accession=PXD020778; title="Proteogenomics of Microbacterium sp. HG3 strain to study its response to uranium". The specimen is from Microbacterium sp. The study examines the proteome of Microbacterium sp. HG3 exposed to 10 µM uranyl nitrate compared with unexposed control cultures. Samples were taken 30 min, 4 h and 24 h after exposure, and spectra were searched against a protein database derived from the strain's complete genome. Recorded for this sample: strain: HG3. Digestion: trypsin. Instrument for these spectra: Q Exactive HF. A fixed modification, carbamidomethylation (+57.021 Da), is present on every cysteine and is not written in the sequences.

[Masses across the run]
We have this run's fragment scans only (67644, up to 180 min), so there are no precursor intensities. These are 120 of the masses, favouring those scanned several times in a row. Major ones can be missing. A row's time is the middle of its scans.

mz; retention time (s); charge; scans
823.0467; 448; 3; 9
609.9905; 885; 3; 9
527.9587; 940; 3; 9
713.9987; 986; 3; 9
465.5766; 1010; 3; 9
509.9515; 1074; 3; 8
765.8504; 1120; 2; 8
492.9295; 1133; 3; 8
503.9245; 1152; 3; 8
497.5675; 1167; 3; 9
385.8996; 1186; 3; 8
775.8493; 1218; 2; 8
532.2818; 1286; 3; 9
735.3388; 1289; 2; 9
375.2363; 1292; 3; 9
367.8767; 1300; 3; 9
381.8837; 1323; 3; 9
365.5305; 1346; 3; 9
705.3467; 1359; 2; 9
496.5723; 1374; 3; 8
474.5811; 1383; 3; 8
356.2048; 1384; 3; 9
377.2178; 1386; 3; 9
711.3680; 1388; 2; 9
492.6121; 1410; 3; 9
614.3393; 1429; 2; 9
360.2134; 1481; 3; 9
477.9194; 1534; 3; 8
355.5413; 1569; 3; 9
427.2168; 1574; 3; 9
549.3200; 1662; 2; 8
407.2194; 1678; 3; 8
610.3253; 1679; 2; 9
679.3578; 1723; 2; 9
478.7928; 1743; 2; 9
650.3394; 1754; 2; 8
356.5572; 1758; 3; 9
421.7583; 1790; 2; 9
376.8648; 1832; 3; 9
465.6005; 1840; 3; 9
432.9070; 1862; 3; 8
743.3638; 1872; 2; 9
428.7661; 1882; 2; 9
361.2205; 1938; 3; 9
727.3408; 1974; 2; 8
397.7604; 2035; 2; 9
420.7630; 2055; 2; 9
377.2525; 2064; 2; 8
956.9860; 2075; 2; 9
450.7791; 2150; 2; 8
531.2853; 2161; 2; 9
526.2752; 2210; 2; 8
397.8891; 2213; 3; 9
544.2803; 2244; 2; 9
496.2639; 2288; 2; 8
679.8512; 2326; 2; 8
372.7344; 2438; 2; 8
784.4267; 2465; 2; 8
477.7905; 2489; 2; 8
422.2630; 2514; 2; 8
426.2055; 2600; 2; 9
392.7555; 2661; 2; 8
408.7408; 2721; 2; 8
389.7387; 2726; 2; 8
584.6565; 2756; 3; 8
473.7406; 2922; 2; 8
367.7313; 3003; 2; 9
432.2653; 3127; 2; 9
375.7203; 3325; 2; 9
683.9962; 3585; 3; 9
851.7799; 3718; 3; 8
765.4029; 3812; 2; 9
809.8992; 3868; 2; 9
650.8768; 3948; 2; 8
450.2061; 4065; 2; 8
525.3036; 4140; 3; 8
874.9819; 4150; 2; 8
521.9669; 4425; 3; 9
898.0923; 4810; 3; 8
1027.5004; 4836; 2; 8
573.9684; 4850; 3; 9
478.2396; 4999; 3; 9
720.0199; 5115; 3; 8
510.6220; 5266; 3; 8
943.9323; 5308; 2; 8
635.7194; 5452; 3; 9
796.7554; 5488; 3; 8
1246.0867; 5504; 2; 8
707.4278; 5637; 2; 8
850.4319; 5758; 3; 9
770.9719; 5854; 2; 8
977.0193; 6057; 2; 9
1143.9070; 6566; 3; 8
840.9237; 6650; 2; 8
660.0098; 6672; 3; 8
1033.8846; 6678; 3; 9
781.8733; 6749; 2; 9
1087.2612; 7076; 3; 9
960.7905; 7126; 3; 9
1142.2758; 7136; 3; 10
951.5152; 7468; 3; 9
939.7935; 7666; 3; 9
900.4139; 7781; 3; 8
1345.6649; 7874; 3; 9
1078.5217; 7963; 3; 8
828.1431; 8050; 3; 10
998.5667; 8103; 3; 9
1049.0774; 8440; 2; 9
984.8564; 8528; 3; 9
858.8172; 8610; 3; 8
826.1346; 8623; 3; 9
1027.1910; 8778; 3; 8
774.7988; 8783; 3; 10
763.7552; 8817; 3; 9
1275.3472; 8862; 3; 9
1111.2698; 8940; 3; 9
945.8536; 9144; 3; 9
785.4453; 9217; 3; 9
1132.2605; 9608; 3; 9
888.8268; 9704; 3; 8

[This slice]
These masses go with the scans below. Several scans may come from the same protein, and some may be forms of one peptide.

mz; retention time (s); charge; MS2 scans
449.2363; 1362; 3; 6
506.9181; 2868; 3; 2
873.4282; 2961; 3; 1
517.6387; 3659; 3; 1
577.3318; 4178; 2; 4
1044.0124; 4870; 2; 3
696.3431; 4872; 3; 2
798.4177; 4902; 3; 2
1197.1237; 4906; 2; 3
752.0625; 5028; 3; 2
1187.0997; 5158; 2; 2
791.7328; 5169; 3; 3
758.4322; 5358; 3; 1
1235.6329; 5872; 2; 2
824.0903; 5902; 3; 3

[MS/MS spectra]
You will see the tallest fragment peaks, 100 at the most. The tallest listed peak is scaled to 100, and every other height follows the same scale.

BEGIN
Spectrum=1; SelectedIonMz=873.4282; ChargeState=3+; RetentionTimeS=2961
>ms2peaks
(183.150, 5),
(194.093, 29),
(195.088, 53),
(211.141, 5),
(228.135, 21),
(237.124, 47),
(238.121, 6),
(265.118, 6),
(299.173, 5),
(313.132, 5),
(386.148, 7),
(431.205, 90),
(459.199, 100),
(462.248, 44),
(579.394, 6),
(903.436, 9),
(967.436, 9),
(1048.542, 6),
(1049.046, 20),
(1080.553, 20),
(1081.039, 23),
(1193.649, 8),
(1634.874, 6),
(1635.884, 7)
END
Match: TYGHPIVLRPVSSEDAM[+15.9949]TADWTR [about even]
Annotation:
462.25  y3
967.44  y8
1080.55  y19++
265.12  b2
459.20  b4
903.44  y8-CH4SO
1048.54  y19-CH4SO++
237.12  a2
431.21  a4
195.09  int. GH

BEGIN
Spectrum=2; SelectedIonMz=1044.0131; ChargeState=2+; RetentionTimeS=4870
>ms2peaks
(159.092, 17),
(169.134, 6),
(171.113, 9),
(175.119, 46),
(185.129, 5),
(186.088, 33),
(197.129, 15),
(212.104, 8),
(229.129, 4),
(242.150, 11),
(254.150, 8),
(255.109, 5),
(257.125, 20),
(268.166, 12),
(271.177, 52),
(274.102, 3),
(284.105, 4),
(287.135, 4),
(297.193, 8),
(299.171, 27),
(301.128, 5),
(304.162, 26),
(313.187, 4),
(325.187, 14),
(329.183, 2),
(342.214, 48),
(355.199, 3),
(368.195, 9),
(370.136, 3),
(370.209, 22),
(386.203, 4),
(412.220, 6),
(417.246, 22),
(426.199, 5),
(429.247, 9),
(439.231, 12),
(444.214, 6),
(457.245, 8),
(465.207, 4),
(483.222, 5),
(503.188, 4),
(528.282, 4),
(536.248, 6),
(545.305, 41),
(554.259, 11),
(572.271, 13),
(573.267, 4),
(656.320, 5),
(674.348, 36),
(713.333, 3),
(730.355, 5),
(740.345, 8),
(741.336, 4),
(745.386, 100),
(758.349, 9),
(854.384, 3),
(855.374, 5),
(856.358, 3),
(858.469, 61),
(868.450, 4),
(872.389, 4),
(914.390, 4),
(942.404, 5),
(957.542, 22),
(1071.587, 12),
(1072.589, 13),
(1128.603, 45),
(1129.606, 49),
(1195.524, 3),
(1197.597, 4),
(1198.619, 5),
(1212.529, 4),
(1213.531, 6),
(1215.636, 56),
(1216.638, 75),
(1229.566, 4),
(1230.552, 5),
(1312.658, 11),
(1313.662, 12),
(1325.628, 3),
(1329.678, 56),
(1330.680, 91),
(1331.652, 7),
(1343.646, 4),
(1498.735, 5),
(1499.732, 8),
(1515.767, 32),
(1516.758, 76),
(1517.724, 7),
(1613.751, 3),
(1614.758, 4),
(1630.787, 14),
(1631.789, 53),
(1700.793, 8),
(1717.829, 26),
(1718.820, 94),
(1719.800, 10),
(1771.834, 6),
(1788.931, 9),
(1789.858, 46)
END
Match: GAGLASDWNSGNVIAEQIER [almost certain]
Annotation:
175.12  y1
304.16  y2
417.25  y3
545.31  y4
674.35  y5
745.39  y6
858.47  y7
957.54  y8
1071.59  y9
1128.60  y10
1215.64  y11
1329.68  y12
1515.77  y13
1630.79  y14
1717.83  y15
186.09  b3
299.17  b4
370.21  b5
457.25  b6
572.27  b7
758.35  b8
872.39  b9
1229.57  b13
287.14  y2-NH3
528.28  y4-NH3
1198.62  y11-NH3
1312.66  y12-NH3
1498.74  y13-NH3
1613.75  y14-NH3
1700.79  y15-NH3
1771.83  y16-NH3
439.23  b6-H2O
554.26  b7-H2O
740.35  b8-H2O
854.38  b9-H2O
942.40  b10-NH3
1212.53  b13-NH3
271.18  a4
342.21  a5
429.25  a6
730.36  a8
171.11  int. GL
185.13  int. LA
242.15  int. QI
274.10  int. ASD
301.13  int. WN
313.19  int. AGLA
329.18  int. GLAS
503.19  int. SDWN
159.09  imm. W
1072.59  y9 isotope
1129.61  y10 isotope
1213.53  b13-NH3 isotope
1216.64  y11 isotope
1313.66  y12-NH3 isotope
1330.68  y12 isotope
1499.73  y13-NH3 isotope
1614.76  y14-NH3 isotope

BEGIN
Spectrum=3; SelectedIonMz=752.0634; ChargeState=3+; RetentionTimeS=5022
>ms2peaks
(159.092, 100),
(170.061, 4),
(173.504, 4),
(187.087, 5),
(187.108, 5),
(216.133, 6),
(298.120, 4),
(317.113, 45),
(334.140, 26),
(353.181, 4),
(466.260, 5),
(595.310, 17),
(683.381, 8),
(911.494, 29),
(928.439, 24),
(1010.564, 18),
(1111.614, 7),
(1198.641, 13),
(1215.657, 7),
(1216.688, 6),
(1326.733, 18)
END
Match: DVNRVVLDVTSKPPGTIEWE [highly likely]
Annotation:
334.14  y2
928.44  y8
683.38  b6
911.49  b8
1010.56  b9
1111.61  b10
1198.64  b11
1326.73  b12
187.11  a2
216.13  int. SK
353.18  int. PPGT
595.31  int. PPGTIE
159.09  imm. W

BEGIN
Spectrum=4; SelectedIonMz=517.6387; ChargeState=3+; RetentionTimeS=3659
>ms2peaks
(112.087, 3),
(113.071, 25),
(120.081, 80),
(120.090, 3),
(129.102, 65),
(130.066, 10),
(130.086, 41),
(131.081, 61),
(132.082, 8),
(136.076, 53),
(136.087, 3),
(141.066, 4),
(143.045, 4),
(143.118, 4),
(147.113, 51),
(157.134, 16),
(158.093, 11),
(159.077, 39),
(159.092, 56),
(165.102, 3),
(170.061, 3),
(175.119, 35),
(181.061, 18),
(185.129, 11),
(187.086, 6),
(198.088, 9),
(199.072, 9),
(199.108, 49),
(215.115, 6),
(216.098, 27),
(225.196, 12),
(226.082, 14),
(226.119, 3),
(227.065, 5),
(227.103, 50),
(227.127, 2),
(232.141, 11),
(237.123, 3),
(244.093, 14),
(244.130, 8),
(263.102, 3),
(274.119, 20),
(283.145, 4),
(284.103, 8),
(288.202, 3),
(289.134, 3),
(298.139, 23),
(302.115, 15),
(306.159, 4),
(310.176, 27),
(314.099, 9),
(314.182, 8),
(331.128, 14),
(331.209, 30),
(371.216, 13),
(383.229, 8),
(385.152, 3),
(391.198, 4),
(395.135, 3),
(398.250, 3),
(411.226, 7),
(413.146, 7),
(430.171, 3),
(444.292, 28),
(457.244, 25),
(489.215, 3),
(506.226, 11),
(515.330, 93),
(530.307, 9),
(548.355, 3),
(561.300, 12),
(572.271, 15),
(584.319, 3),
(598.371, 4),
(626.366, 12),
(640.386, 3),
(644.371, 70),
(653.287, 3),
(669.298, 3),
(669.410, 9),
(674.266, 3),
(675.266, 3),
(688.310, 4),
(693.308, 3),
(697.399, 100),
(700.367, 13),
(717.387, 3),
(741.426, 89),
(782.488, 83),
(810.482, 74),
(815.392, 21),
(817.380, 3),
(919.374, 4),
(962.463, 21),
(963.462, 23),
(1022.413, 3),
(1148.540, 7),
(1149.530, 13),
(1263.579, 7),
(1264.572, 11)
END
Match: AIGRELGLPEAIVGR [about even] / AIGRELGIPEAIVGR [about even]
Annotation under the best match:
175.12  y1
232.14  y2
331.21  y3
444.29  y4
515.33  y5
644.37  y6
741.43  y7
371.22  y7++
185.13  b2
398.25  b4
697.40  b7
810.48  b8
158.09  y1-NH3
215.12  y2-NH3
314.18  y3-NH3
626.37  y6-H2O
157.13  a2
782.49  a8
298.14  int. PEA
411.23  int. LPEA
112.09  imm. R-NH3
Another precursor seems to contribute: ASQDWFDKDFYK (3+), giving y1 147.11, b2 159.08, y2 310.18, y3 457.24, y4 572.27, y5 700.37, y6 815.39, y7 962.46, y8 1148.54

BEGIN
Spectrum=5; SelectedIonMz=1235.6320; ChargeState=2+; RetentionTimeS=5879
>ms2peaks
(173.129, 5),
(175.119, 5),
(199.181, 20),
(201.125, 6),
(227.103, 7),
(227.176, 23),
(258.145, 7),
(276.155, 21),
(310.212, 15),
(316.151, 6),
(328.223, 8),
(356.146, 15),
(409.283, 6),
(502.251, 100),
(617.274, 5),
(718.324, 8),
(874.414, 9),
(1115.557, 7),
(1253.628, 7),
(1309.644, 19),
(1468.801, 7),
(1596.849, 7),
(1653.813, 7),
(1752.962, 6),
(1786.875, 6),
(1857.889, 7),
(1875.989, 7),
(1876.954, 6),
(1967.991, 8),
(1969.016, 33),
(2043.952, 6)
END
Match: LITVDAADTFLGHLQGVTDPEEK selected as M+1 [highly likely] / LITVDAADTFLGHLEGVTDPEEK [less likely]
Annotation under the best match:
276.16  y2
502.25  y4
617.27  y5
718.32  y6
874.41  y8
1115.56  y10
1309.64  y12
227.18  b2
328.22  b3
1967.99  b19
258.15  y2-H2O
1653.81  y15-NH3
310.21  b3-H2O
409.28  b4-H2O
199.18  a2
173.13  int. TV-CO
201.13  int. TV
227.10  int. PE
316.15  int. TVD
356.15  int. PEE

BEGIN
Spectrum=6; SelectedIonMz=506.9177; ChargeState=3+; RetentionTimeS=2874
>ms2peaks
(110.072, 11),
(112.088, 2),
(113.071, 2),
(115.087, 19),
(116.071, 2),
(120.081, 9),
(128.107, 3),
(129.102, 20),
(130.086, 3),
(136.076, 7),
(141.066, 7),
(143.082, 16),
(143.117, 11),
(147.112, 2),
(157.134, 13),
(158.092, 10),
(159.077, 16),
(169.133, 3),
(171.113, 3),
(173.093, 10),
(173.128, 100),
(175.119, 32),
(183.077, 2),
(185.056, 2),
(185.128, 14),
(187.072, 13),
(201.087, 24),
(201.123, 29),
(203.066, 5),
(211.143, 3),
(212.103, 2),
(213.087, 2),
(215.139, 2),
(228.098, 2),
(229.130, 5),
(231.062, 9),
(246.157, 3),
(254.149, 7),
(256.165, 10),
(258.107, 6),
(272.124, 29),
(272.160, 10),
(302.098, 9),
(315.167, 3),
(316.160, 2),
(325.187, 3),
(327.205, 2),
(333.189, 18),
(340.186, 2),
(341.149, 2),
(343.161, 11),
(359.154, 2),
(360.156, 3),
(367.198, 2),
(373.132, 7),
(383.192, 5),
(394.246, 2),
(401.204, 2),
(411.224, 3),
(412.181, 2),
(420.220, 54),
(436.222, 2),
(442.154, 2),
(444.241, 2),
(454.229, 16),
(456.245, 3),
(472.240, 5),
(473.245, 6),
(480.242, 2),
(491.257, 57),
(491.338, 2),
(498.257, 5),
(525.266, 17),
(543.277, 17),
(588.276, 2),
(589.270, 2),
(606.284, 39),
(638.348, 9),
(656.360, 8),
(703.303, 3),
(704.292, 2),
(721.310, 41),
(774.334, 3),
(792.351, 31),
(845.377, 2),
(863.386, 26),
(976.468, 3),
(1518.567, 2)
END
Match: SLAEAALAADDASSAR [almost certain]
Annotation:
175.12  y1
246.16  y2
333.19  y3
420.22  y4
491.26  y5
606.28  y6
721.31  y7
792.35  y8
863.39  y9
976.47  y10
201.12  b2
272.16  b3
401.20  b4
472.24  b5
543.28  b6
656.36  b7
158.09  y1-NH3
229.13  y2-NH3
316.16  y3-NH3
473.25  y5-H2O
588.28  y6-H2O
703.30  y7-H2O
774.33  y8-H2O
845.38  y9-H2O
254.15  b3-H2O
383.19  b4-H2O
454.23  b5-H2O
525.27  b6-H2O
638.35  b7-H2O
173.13  a2
115.09  int. AA-CO
141.07  int. AS-H2O
143.08  int. AA
157.13  int. LA-CO
159.08  int. AS
173.09  int. AE-CO
183.08  int. AE-H2O
185.13  int. LA
187.07  int. AD
201.09  int. AE
203.07  int. DD-CO
231.06  int. DD
256.17  int. AAL
258.11  int. AAD
272.12  int. AEA
302.10  int. ADD
327.21  int. AALA
343.16  int. AEAA
373.13  int. AADD
112.09  imm. R-NH3

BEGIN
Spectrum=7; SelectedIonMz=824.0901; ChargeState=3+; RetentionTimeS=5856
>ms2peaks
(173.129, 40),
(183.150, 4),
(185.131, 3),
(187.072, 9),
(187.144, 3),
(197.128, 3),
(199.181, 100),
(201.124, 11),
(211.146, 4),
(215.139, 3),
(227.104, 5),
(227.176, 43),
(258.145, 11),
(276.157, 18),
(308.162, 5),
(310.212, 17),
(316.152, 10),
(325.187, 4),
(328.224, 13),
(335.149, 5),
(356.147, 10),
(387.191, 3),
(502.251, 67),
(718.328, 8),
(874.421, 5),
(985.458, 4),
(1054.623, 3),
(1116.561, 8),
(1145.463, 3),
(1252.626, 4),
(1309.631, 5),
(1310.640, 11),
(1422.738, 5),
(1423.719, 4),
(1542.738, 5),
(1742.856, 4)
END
Match: LITVDAADTFLGHLQGVTDPEEK selected as M+1 [about even] / LITVDAADTFLGHLEGVTDPEEK [about even]
Annotation under the best match:
276.16  y2
502.25  y4
718.33  y6
874.42  y8
1252.63  y11
1309.63  y12
1422.74  y13
227.18  b2
328.22  b3
258.15  y2-H2O
387.19  y3-H2O
985.46  y9-NH3
310.21  b3-H2O
199.18  a2
173.13  int. TV-CO
187.07  int. DA
187.14  int. IT-CO
197.13  int. IT-H2O
201.12  int. TV
215.14  int. IT
227.10  int. PE
316.15  int. TVD
356.15  int. PEE
1310.64  y12 isotope

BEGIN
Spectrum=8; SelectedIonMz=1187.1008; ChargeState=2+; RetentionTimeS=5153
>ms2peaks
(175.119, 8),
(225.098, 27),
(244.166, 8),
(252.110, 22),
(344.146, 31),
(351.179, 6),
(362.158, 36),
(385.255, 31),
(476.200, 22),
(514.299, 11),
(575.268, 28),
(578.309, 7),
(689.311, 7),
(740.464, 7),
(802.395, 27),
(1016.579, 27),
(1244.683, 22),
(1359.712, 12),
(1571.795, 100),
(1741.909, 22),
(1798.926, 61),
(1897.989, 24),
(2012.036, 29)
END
Match: SHHNVGGLPDDLDFELIEPLR [almost certain]
Annotation:
175.12  y1
385.26  y3
514.30  y4
740.46  y6
1016.58  y8
1244.68  y10
1359.71  y11
1571.80  y13
1741.91  y15
1798.93  y16
1897.99  y17
2012.04  y18
225.10  b2
362.16  b3
476.20  b4
575.27  b5
689.31  b7
802.40  b8
344.15  b3-H2O
252.11  int. HN
351.18  int. HNV

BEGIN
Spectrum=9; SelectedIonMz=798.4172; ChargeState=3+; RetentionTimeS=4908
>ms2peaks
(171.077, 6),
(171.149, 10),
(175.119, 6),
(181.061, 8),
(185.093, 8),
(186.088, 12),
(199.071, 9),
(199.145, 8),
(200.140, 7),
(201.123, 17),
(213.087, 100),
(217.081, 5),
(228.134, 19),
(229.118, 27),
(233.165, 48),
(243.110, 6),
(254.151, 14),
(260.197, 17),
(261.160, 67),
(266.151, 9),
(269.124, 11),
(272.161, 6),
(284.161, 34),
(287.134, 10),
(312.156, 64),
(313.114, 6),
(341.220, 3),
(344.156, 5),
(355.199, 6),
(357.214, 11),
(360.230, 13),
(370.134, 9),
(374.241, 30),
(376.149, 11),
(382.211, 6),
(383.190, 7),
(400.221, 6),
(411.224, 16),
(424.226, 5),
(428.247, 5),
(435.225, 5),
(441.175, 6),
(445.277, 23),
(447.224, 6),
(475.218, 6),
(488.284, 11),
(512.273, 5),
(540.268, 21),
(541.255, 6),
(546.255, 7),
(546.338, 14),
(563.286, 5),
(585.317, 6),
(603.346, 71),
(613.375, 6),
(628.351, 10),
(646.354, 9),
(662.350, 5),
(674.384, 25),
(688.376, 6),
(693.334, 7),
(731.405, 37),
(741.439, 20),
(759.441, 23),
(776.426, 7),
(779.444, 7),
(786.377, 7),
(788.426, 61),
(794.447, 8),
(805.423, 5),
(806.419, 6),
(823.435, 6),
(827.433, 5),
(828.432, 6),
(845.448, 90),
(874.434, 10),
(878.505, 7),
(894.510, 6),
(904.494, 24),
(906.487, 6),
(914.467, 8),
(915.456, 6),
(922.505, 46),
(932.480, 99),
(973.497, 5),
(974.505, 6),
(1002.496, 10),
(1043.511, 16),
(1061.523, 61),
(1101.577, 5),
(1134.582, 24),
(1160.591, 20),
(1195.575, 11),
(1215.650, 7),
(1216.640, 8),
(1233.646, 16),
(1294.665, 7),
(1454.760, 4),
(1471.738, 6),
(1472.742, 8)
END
Match: FLVQGTLYPDVVESGGGAGTANIK [almost certain]
Annotation:
260.20  y2
374.24  y3
445.28  y4
603.35  y6
674.38  y7
731.41  y8
788.43  y9
845.45  y10
932.48  y11
1061.52  y12
1160.59  y13
1471.74  y16
261.16  b2
360.23  b3
488.28  b4
646.35  b6
759.44  b7
922.51  b8
1134.58  b10
1233.65  b11
357.21  y3-NH3
428.25  y4-NH3
827.43  y10-H2O
914.47  y11-H2O
915.46  y11-NH3
1043.51  y12-H2O
628.35  b6-H2O
904.49  b8-H2O
1215.65  b11-H2O
233.17  a2
894.51  a8
171.15  int. VV-CO
185.09  int. PD-CO
186.09  int. QG
199.07  int. ES-H2O
199.15  int. VV
200.14  int. VQ-CO
201.12  int. VE-CO
213.09  int. PD
217.08  int. ES
228.13  int. VQ
229.12  int. VE
243.11  int. GGGA
254.15  int. GTL-H2O
269.12  int. QGT-H2O
272.16  int. GTL
287.13  int. QGT
312.16  int. PDV
341.22  int. LVQ
344.16  int. GTAN
376.15  int. YPD
400.22  int. QGTL
411.22  int. PDVV
435.23  int. GTLY
475.22  int. YPDV
540.27  int. PDVVE
828.43  y10-H2O isotope
1472.74  y16 isotope

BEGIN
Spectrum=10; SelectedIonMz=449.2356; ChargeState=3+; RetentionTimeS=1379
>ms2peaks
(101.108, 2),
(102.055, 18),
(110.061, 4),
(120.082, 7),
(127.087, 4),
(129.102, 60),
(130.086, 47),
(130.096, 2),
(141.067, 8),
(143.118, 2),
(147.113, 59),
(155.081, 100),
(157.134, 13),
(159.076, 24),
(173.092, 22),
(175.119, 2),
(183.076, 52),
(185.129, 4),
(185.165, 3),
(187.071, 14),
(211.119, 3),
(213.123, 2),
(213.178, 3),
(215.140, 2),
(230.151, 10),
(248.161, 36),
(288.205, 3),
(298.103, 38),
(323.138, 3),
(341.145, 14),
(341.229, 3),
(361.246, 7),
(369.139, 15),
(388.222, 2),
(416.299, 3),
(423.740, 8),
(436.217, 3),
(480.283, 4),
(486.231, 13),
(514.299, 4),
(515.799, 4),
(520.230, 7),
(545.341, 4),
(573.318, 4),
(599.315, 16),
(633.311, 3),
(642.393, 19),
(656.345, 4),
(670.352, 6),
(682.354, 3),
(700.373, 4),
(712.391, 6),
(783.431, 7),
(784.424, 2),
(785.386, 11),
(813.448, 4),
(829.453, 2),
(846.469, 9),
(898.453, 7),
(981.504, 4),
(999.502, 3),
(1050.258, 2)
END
Match: EADAIAREELTK [almost certain]
Annotation:
147.11  y1
248.16  y2
361.25  y3
388.22  y6++
846.47  y7
423.74  y7++
480.28  y8++
515.80  y9++
573.32  y10++
129.10  y1-H2O
130.09  y1-NH3
230.15  y2-H2O
829.45  y7-NH3
183.08  b2-H2O
298.10  b3-H2O
369.14  b4-H2O
102.06  a1
173.09  a2
157.13  int. AI-CO
159.08  int. AD-CO
185.13  int. AI
187.07  int. AD
215.14  int. LT
341.23  int. IAR
486.23  int. AREE
101.11  imm. K

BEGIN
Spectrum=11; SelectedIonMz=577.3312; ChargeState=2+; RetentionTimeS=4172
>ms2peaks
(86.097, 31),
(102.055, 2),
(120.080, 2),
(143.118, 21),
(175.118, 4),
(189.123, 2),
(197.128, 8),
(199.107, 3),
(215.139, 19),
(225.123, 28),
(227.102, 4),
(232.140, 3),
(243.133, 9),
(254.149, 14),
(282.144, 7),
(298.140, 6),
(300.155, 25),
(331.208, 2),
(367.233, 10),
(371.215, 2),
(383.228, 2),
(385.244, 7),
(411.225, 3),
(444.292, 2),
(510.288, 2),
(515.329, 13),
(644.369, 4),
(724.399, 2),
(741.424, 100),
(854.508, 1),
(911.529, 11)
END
Match: ELGLPEAIVGR [about even] / ELGIPEAIVGR [about even]
Annotation under the best match:
175.12  y1
232.14  y2
331.21  y3
444.29  y4
515.33  y5
644.37  y6
741.42  y7
371.22  y7++
854.51  y8
911.53  y9
243.13  b2
300.16  b3
510.29  b5
724.40  y7-NH3
225.12  b2-H2O
282.14  b3-H2O
102.06  a1
215.14  a2
199.11  int. PE-CO
227.10  int. PE
298.14  int. PEA
411.23  int. LPEA
86.10  imm. L/I

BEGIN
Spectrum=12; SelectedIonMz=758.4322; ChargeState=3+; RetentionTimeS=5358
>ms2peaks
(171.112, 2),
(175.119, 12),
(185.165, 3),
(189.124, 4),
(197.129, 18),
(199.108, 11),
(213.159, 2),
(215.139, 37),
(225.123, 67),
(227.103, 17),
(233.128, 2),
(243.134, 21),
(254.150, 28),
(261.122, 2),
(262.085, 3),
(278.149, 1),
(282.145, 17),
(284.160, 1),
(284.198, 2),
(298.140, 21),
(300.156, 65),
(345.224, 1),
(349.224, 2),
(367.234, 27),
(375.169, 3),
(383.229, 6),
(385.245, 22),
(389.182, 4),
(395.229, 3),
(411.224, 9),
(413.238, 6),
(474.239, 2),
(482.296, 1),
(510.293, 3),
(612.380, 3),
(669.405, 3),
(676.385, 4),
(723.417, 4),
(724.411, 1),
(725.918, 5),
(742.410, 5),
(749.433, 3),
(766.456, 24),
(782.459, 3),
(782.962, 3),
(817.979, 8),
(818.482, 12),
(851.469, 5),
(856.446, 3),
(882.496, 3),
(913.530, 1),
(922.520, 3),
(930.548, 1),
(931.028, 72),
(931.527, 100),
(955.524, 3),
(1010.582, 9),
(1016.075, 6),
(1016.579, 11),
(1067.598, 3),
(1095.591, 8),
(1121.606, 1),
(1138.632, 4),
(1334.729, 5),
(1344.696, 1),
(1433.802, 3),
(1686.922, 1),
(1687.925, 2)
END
Match: ELGLPEAIVGRQPFPGPGLGIR [about even] / ELGIPEAIVGRQPFPGPGLGIR [about even]
Annotation under the best match:
175.12  y1
345.22  y3
612.38  y6
669.41  y7
766.46  y8
913.53  y9
1010.58  y10
1138.63  y11
676.39  y13++
725.92  y14++
782.46  y15++
817.98  y16++
882.50  y17++
931.03  y18++
1016.08  y20++
243.13  b2
300.16  b3
413.24  b4
510.29  b5
922.52  b9
749.43  y8-NH3
1121.61  y11-NH3
1334.73  y13-NH3
1433.80  y14-NH3
225.12  b2-H2O
282.15  b3-H2O
395.23  b4-H2O
215.14  a2
385.25  a4
482.30  a5
171.11  int. LG
185.17  int. IV-CO
199.11  int. PE-CO
213.16  int. IV
227.10  int. PE
284.20  int. LGL
298.14  int. PEA
411.22  int. LPEA
782.96  y15++ isotope
818.48  y16++ isotope
931.53  y18++ isotope
1016.58  y20++ isotope

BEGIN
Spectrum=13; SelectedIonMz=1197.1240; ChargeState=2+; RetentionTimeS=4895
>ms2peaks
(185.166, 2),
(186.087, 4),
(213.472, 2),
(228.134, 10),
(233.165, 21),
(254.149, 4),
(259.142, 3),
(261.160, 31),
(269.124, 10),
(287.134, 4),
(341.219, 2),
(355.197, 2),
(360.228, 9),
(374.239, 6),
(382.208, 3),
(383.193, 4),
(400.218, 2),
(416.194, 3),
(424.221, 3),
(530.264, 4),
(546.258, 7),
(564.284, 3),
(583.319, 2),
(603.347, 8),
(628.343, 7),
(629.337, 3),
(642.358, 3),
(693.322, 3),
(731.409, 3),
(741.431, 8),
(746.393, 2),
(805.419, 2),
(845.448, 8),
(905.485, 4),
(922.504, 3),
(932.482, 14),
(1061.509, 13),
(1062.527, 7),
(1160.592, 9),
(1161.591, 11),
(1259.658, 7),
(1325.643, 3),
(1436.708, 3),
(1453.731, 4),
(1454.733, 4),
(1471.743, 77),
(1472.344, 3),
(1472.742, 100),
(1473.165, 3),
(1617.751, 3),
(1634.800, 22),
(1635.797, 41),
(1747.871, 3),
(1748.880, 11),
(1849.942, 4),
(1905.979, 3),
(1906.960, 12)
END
The same neutral mass as scan 9, at another charge and at about the same time. The peaks in common include that scan's y3, y6, y8, y10, y11, y12, y13 and y16.
Match: FLVQGTLYPDVVESGGGAGTANIK [almost certain]
Annotation:
374.24  y3
603.35  y6
731.41  y8
845.45  y10
932.48  y11
1061.51  y12
1160.59  y13
1259.66  y14
1471.74  y16
1634.80  y17
1747.87  y18
1905.98  y20
261.16  b2
360.23  b3
922.50  b8
1453.73  y16-H2O
628.34  b6-H2O
629.34  b6-NH3
741.43  b7-H2O
905.49  b8-NH3
233.17  a2
186.09  int. QG
228.13  int. VQ
269.12  int. QGT-H2O
287.13  int. QGT
341.22  int. LVQ
400.22  int. QGTL
1161.59  y13 isotope
1454.73  y16-H2O isotope
1472.74  y16 isotope
1635.80  y17 isotope

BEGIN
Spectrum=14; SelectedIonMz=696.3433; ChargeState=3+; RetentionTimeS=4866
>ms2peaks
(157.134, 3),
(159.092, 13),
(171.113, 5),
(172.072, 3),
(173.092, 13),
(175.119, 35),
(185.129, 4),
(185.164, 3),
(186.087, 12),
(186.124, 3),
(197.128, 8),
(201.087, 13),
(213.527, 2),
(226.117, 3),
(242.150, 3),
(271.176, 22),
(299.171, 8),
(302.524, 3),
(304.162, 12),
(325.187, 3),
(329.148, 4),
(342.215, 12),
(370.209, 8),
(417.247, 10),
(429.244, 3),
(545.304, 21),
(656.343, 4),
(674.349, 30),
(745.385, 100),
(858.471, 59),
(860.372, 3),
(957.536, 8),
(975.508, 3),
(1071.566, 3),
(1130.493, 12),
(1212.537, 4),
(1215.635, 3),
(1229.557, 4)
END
Same neutral mass as scan 2, at another charge and at about the same time. The peaks in common include scan 2's y2, y3, y4, y5, y6, y7, y8 and y11.
Match: GAGLASDWNSGNVIAEQIER [almost certain]
Annotation:
175.12  y1
304.16  y2
417.25  y3
545.30  y4
674.35  y5
745.39  y6
858.47  y7
957.54  y8
1215.64  y11
186.09  b3
299.17  b4
370.21  b5
1130.49  b12
1229.56  b13
656.34  y5-H2O
1212.54  b13-NH3
271.18  a4
342.22  a5
157.13  int. LA-CO
171.11  int. GL
172.07  int. GN
173.09  int. AE-CO
185.13  int. LA
201.09  int. AE
242.15  int. QI
329.15  int. AEQ
159.09  imm. W

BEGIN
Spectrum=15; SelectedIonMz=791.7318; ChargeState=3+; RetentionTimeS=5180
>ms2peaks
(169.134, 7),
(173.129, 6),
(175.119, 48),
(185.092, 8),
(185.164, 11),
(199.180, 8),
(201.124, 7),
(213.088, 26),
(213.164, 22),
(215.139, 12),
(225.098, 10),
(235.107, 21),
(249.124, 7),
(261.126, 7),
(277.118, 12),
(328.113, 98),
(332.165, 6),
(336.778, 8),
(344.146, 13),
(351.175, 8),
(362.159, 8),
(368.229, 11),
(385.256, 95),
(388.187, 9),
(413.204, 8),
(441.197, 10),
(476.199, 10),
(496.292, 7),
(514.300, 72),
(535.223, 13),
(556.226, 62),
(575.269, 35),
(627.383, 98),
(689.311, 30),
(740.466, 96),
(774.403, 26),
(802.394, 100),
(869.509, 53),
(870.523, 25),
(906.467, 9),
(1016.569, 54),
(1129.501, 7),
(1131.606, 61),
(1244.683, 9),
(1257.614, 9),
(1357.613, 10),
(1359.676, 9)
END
Same neutral mass as scan 8, at another charge and at about the same time. The peaks in common include that scan's b7, b8, y1, y3, y4, y6, y8 and y10.
Match: SHHNVGGLPDDLDFELIEPLR [almost certain]
Annotation:
175.12  y1
385.26  y3
514.30  y4
627.38  y5
740.47  y6
869.51  y7
1016.57  y8
1131.61  y9
1244.68  y10
225.10  b2
362.16  b3
476.20  b4
575.27  b5
689.31  b7
802.39  b8
1129.50  b11
1357.61  b13
368.23  y3-NH3
496.29  y4-H2O
344.15  b3-H2O
774.40  a8
185.09  int. PD-CO
213.09  int. PD
249.12  int. FE-CO
277.12  int. FE
328.11  int. PDD
351.18  int. HNV
441.20  int. LPDD
556.23  int. PDDLD

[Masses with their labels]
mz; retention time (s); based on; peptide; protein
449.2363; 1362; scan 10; EADAIAREELTK; guaA
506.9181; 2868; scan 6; SLAEAALAADDASSAR; -
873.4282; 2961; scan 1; TYGHPIVLRPVSSEDAM[+15.9949]TADWTR (uncertain); guaA, if the peptide is right
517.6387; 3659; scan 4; AIGRELGLPEAIVGR (I or L uncertain); guaA
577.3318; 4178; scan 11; ELGLPEAIVGR (I or L uncertain); guaA
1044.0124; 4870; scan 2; GAGLASDWNSGNVIAEQIER; guaA
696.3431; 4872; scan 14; GAGLASDWNSGNVIAEQIER; guaA
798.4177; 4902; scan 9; FLVQGTLYPDVVESGGGAGTANIK; guaA
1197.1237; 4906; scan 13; FLVQGTLYPDVVESGGGAGTANIK; guaA
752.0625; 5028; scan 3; DVNRVVLDVTSKPPGTIEWE; guaA
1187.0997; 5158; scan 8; SHHNVGGLPDDLDFELIEPLR; guaA
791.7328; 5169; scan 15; SHHNVGGLPDDLDFELIEPLR; guaA
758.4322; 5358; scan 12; ELGLPEAIVGRQPFPGPGLGIR (I or L uncertain); guaA
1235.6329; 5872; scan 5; LITVDAADTFLGHLQGVTDPEEK selected as M+1; a variant or close relative of guaA
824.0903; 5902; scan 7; LITVDAADTFLGHLQGVTDPEEK selected as M+1 (uncertain); a variant or close relative of guaA, if the peptide is right

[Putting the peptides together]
- Scans 2, 3, 4, 5, 8, 9, 10, 11, 12, 13, 14 and 15: 9 peptides of Glutamine-hydrolyzing GMP synthase (guaA, A0ACD4B9A3, Microbacterium maritypicum) or of its close relatives. Scans 1 and 7 may belong here too.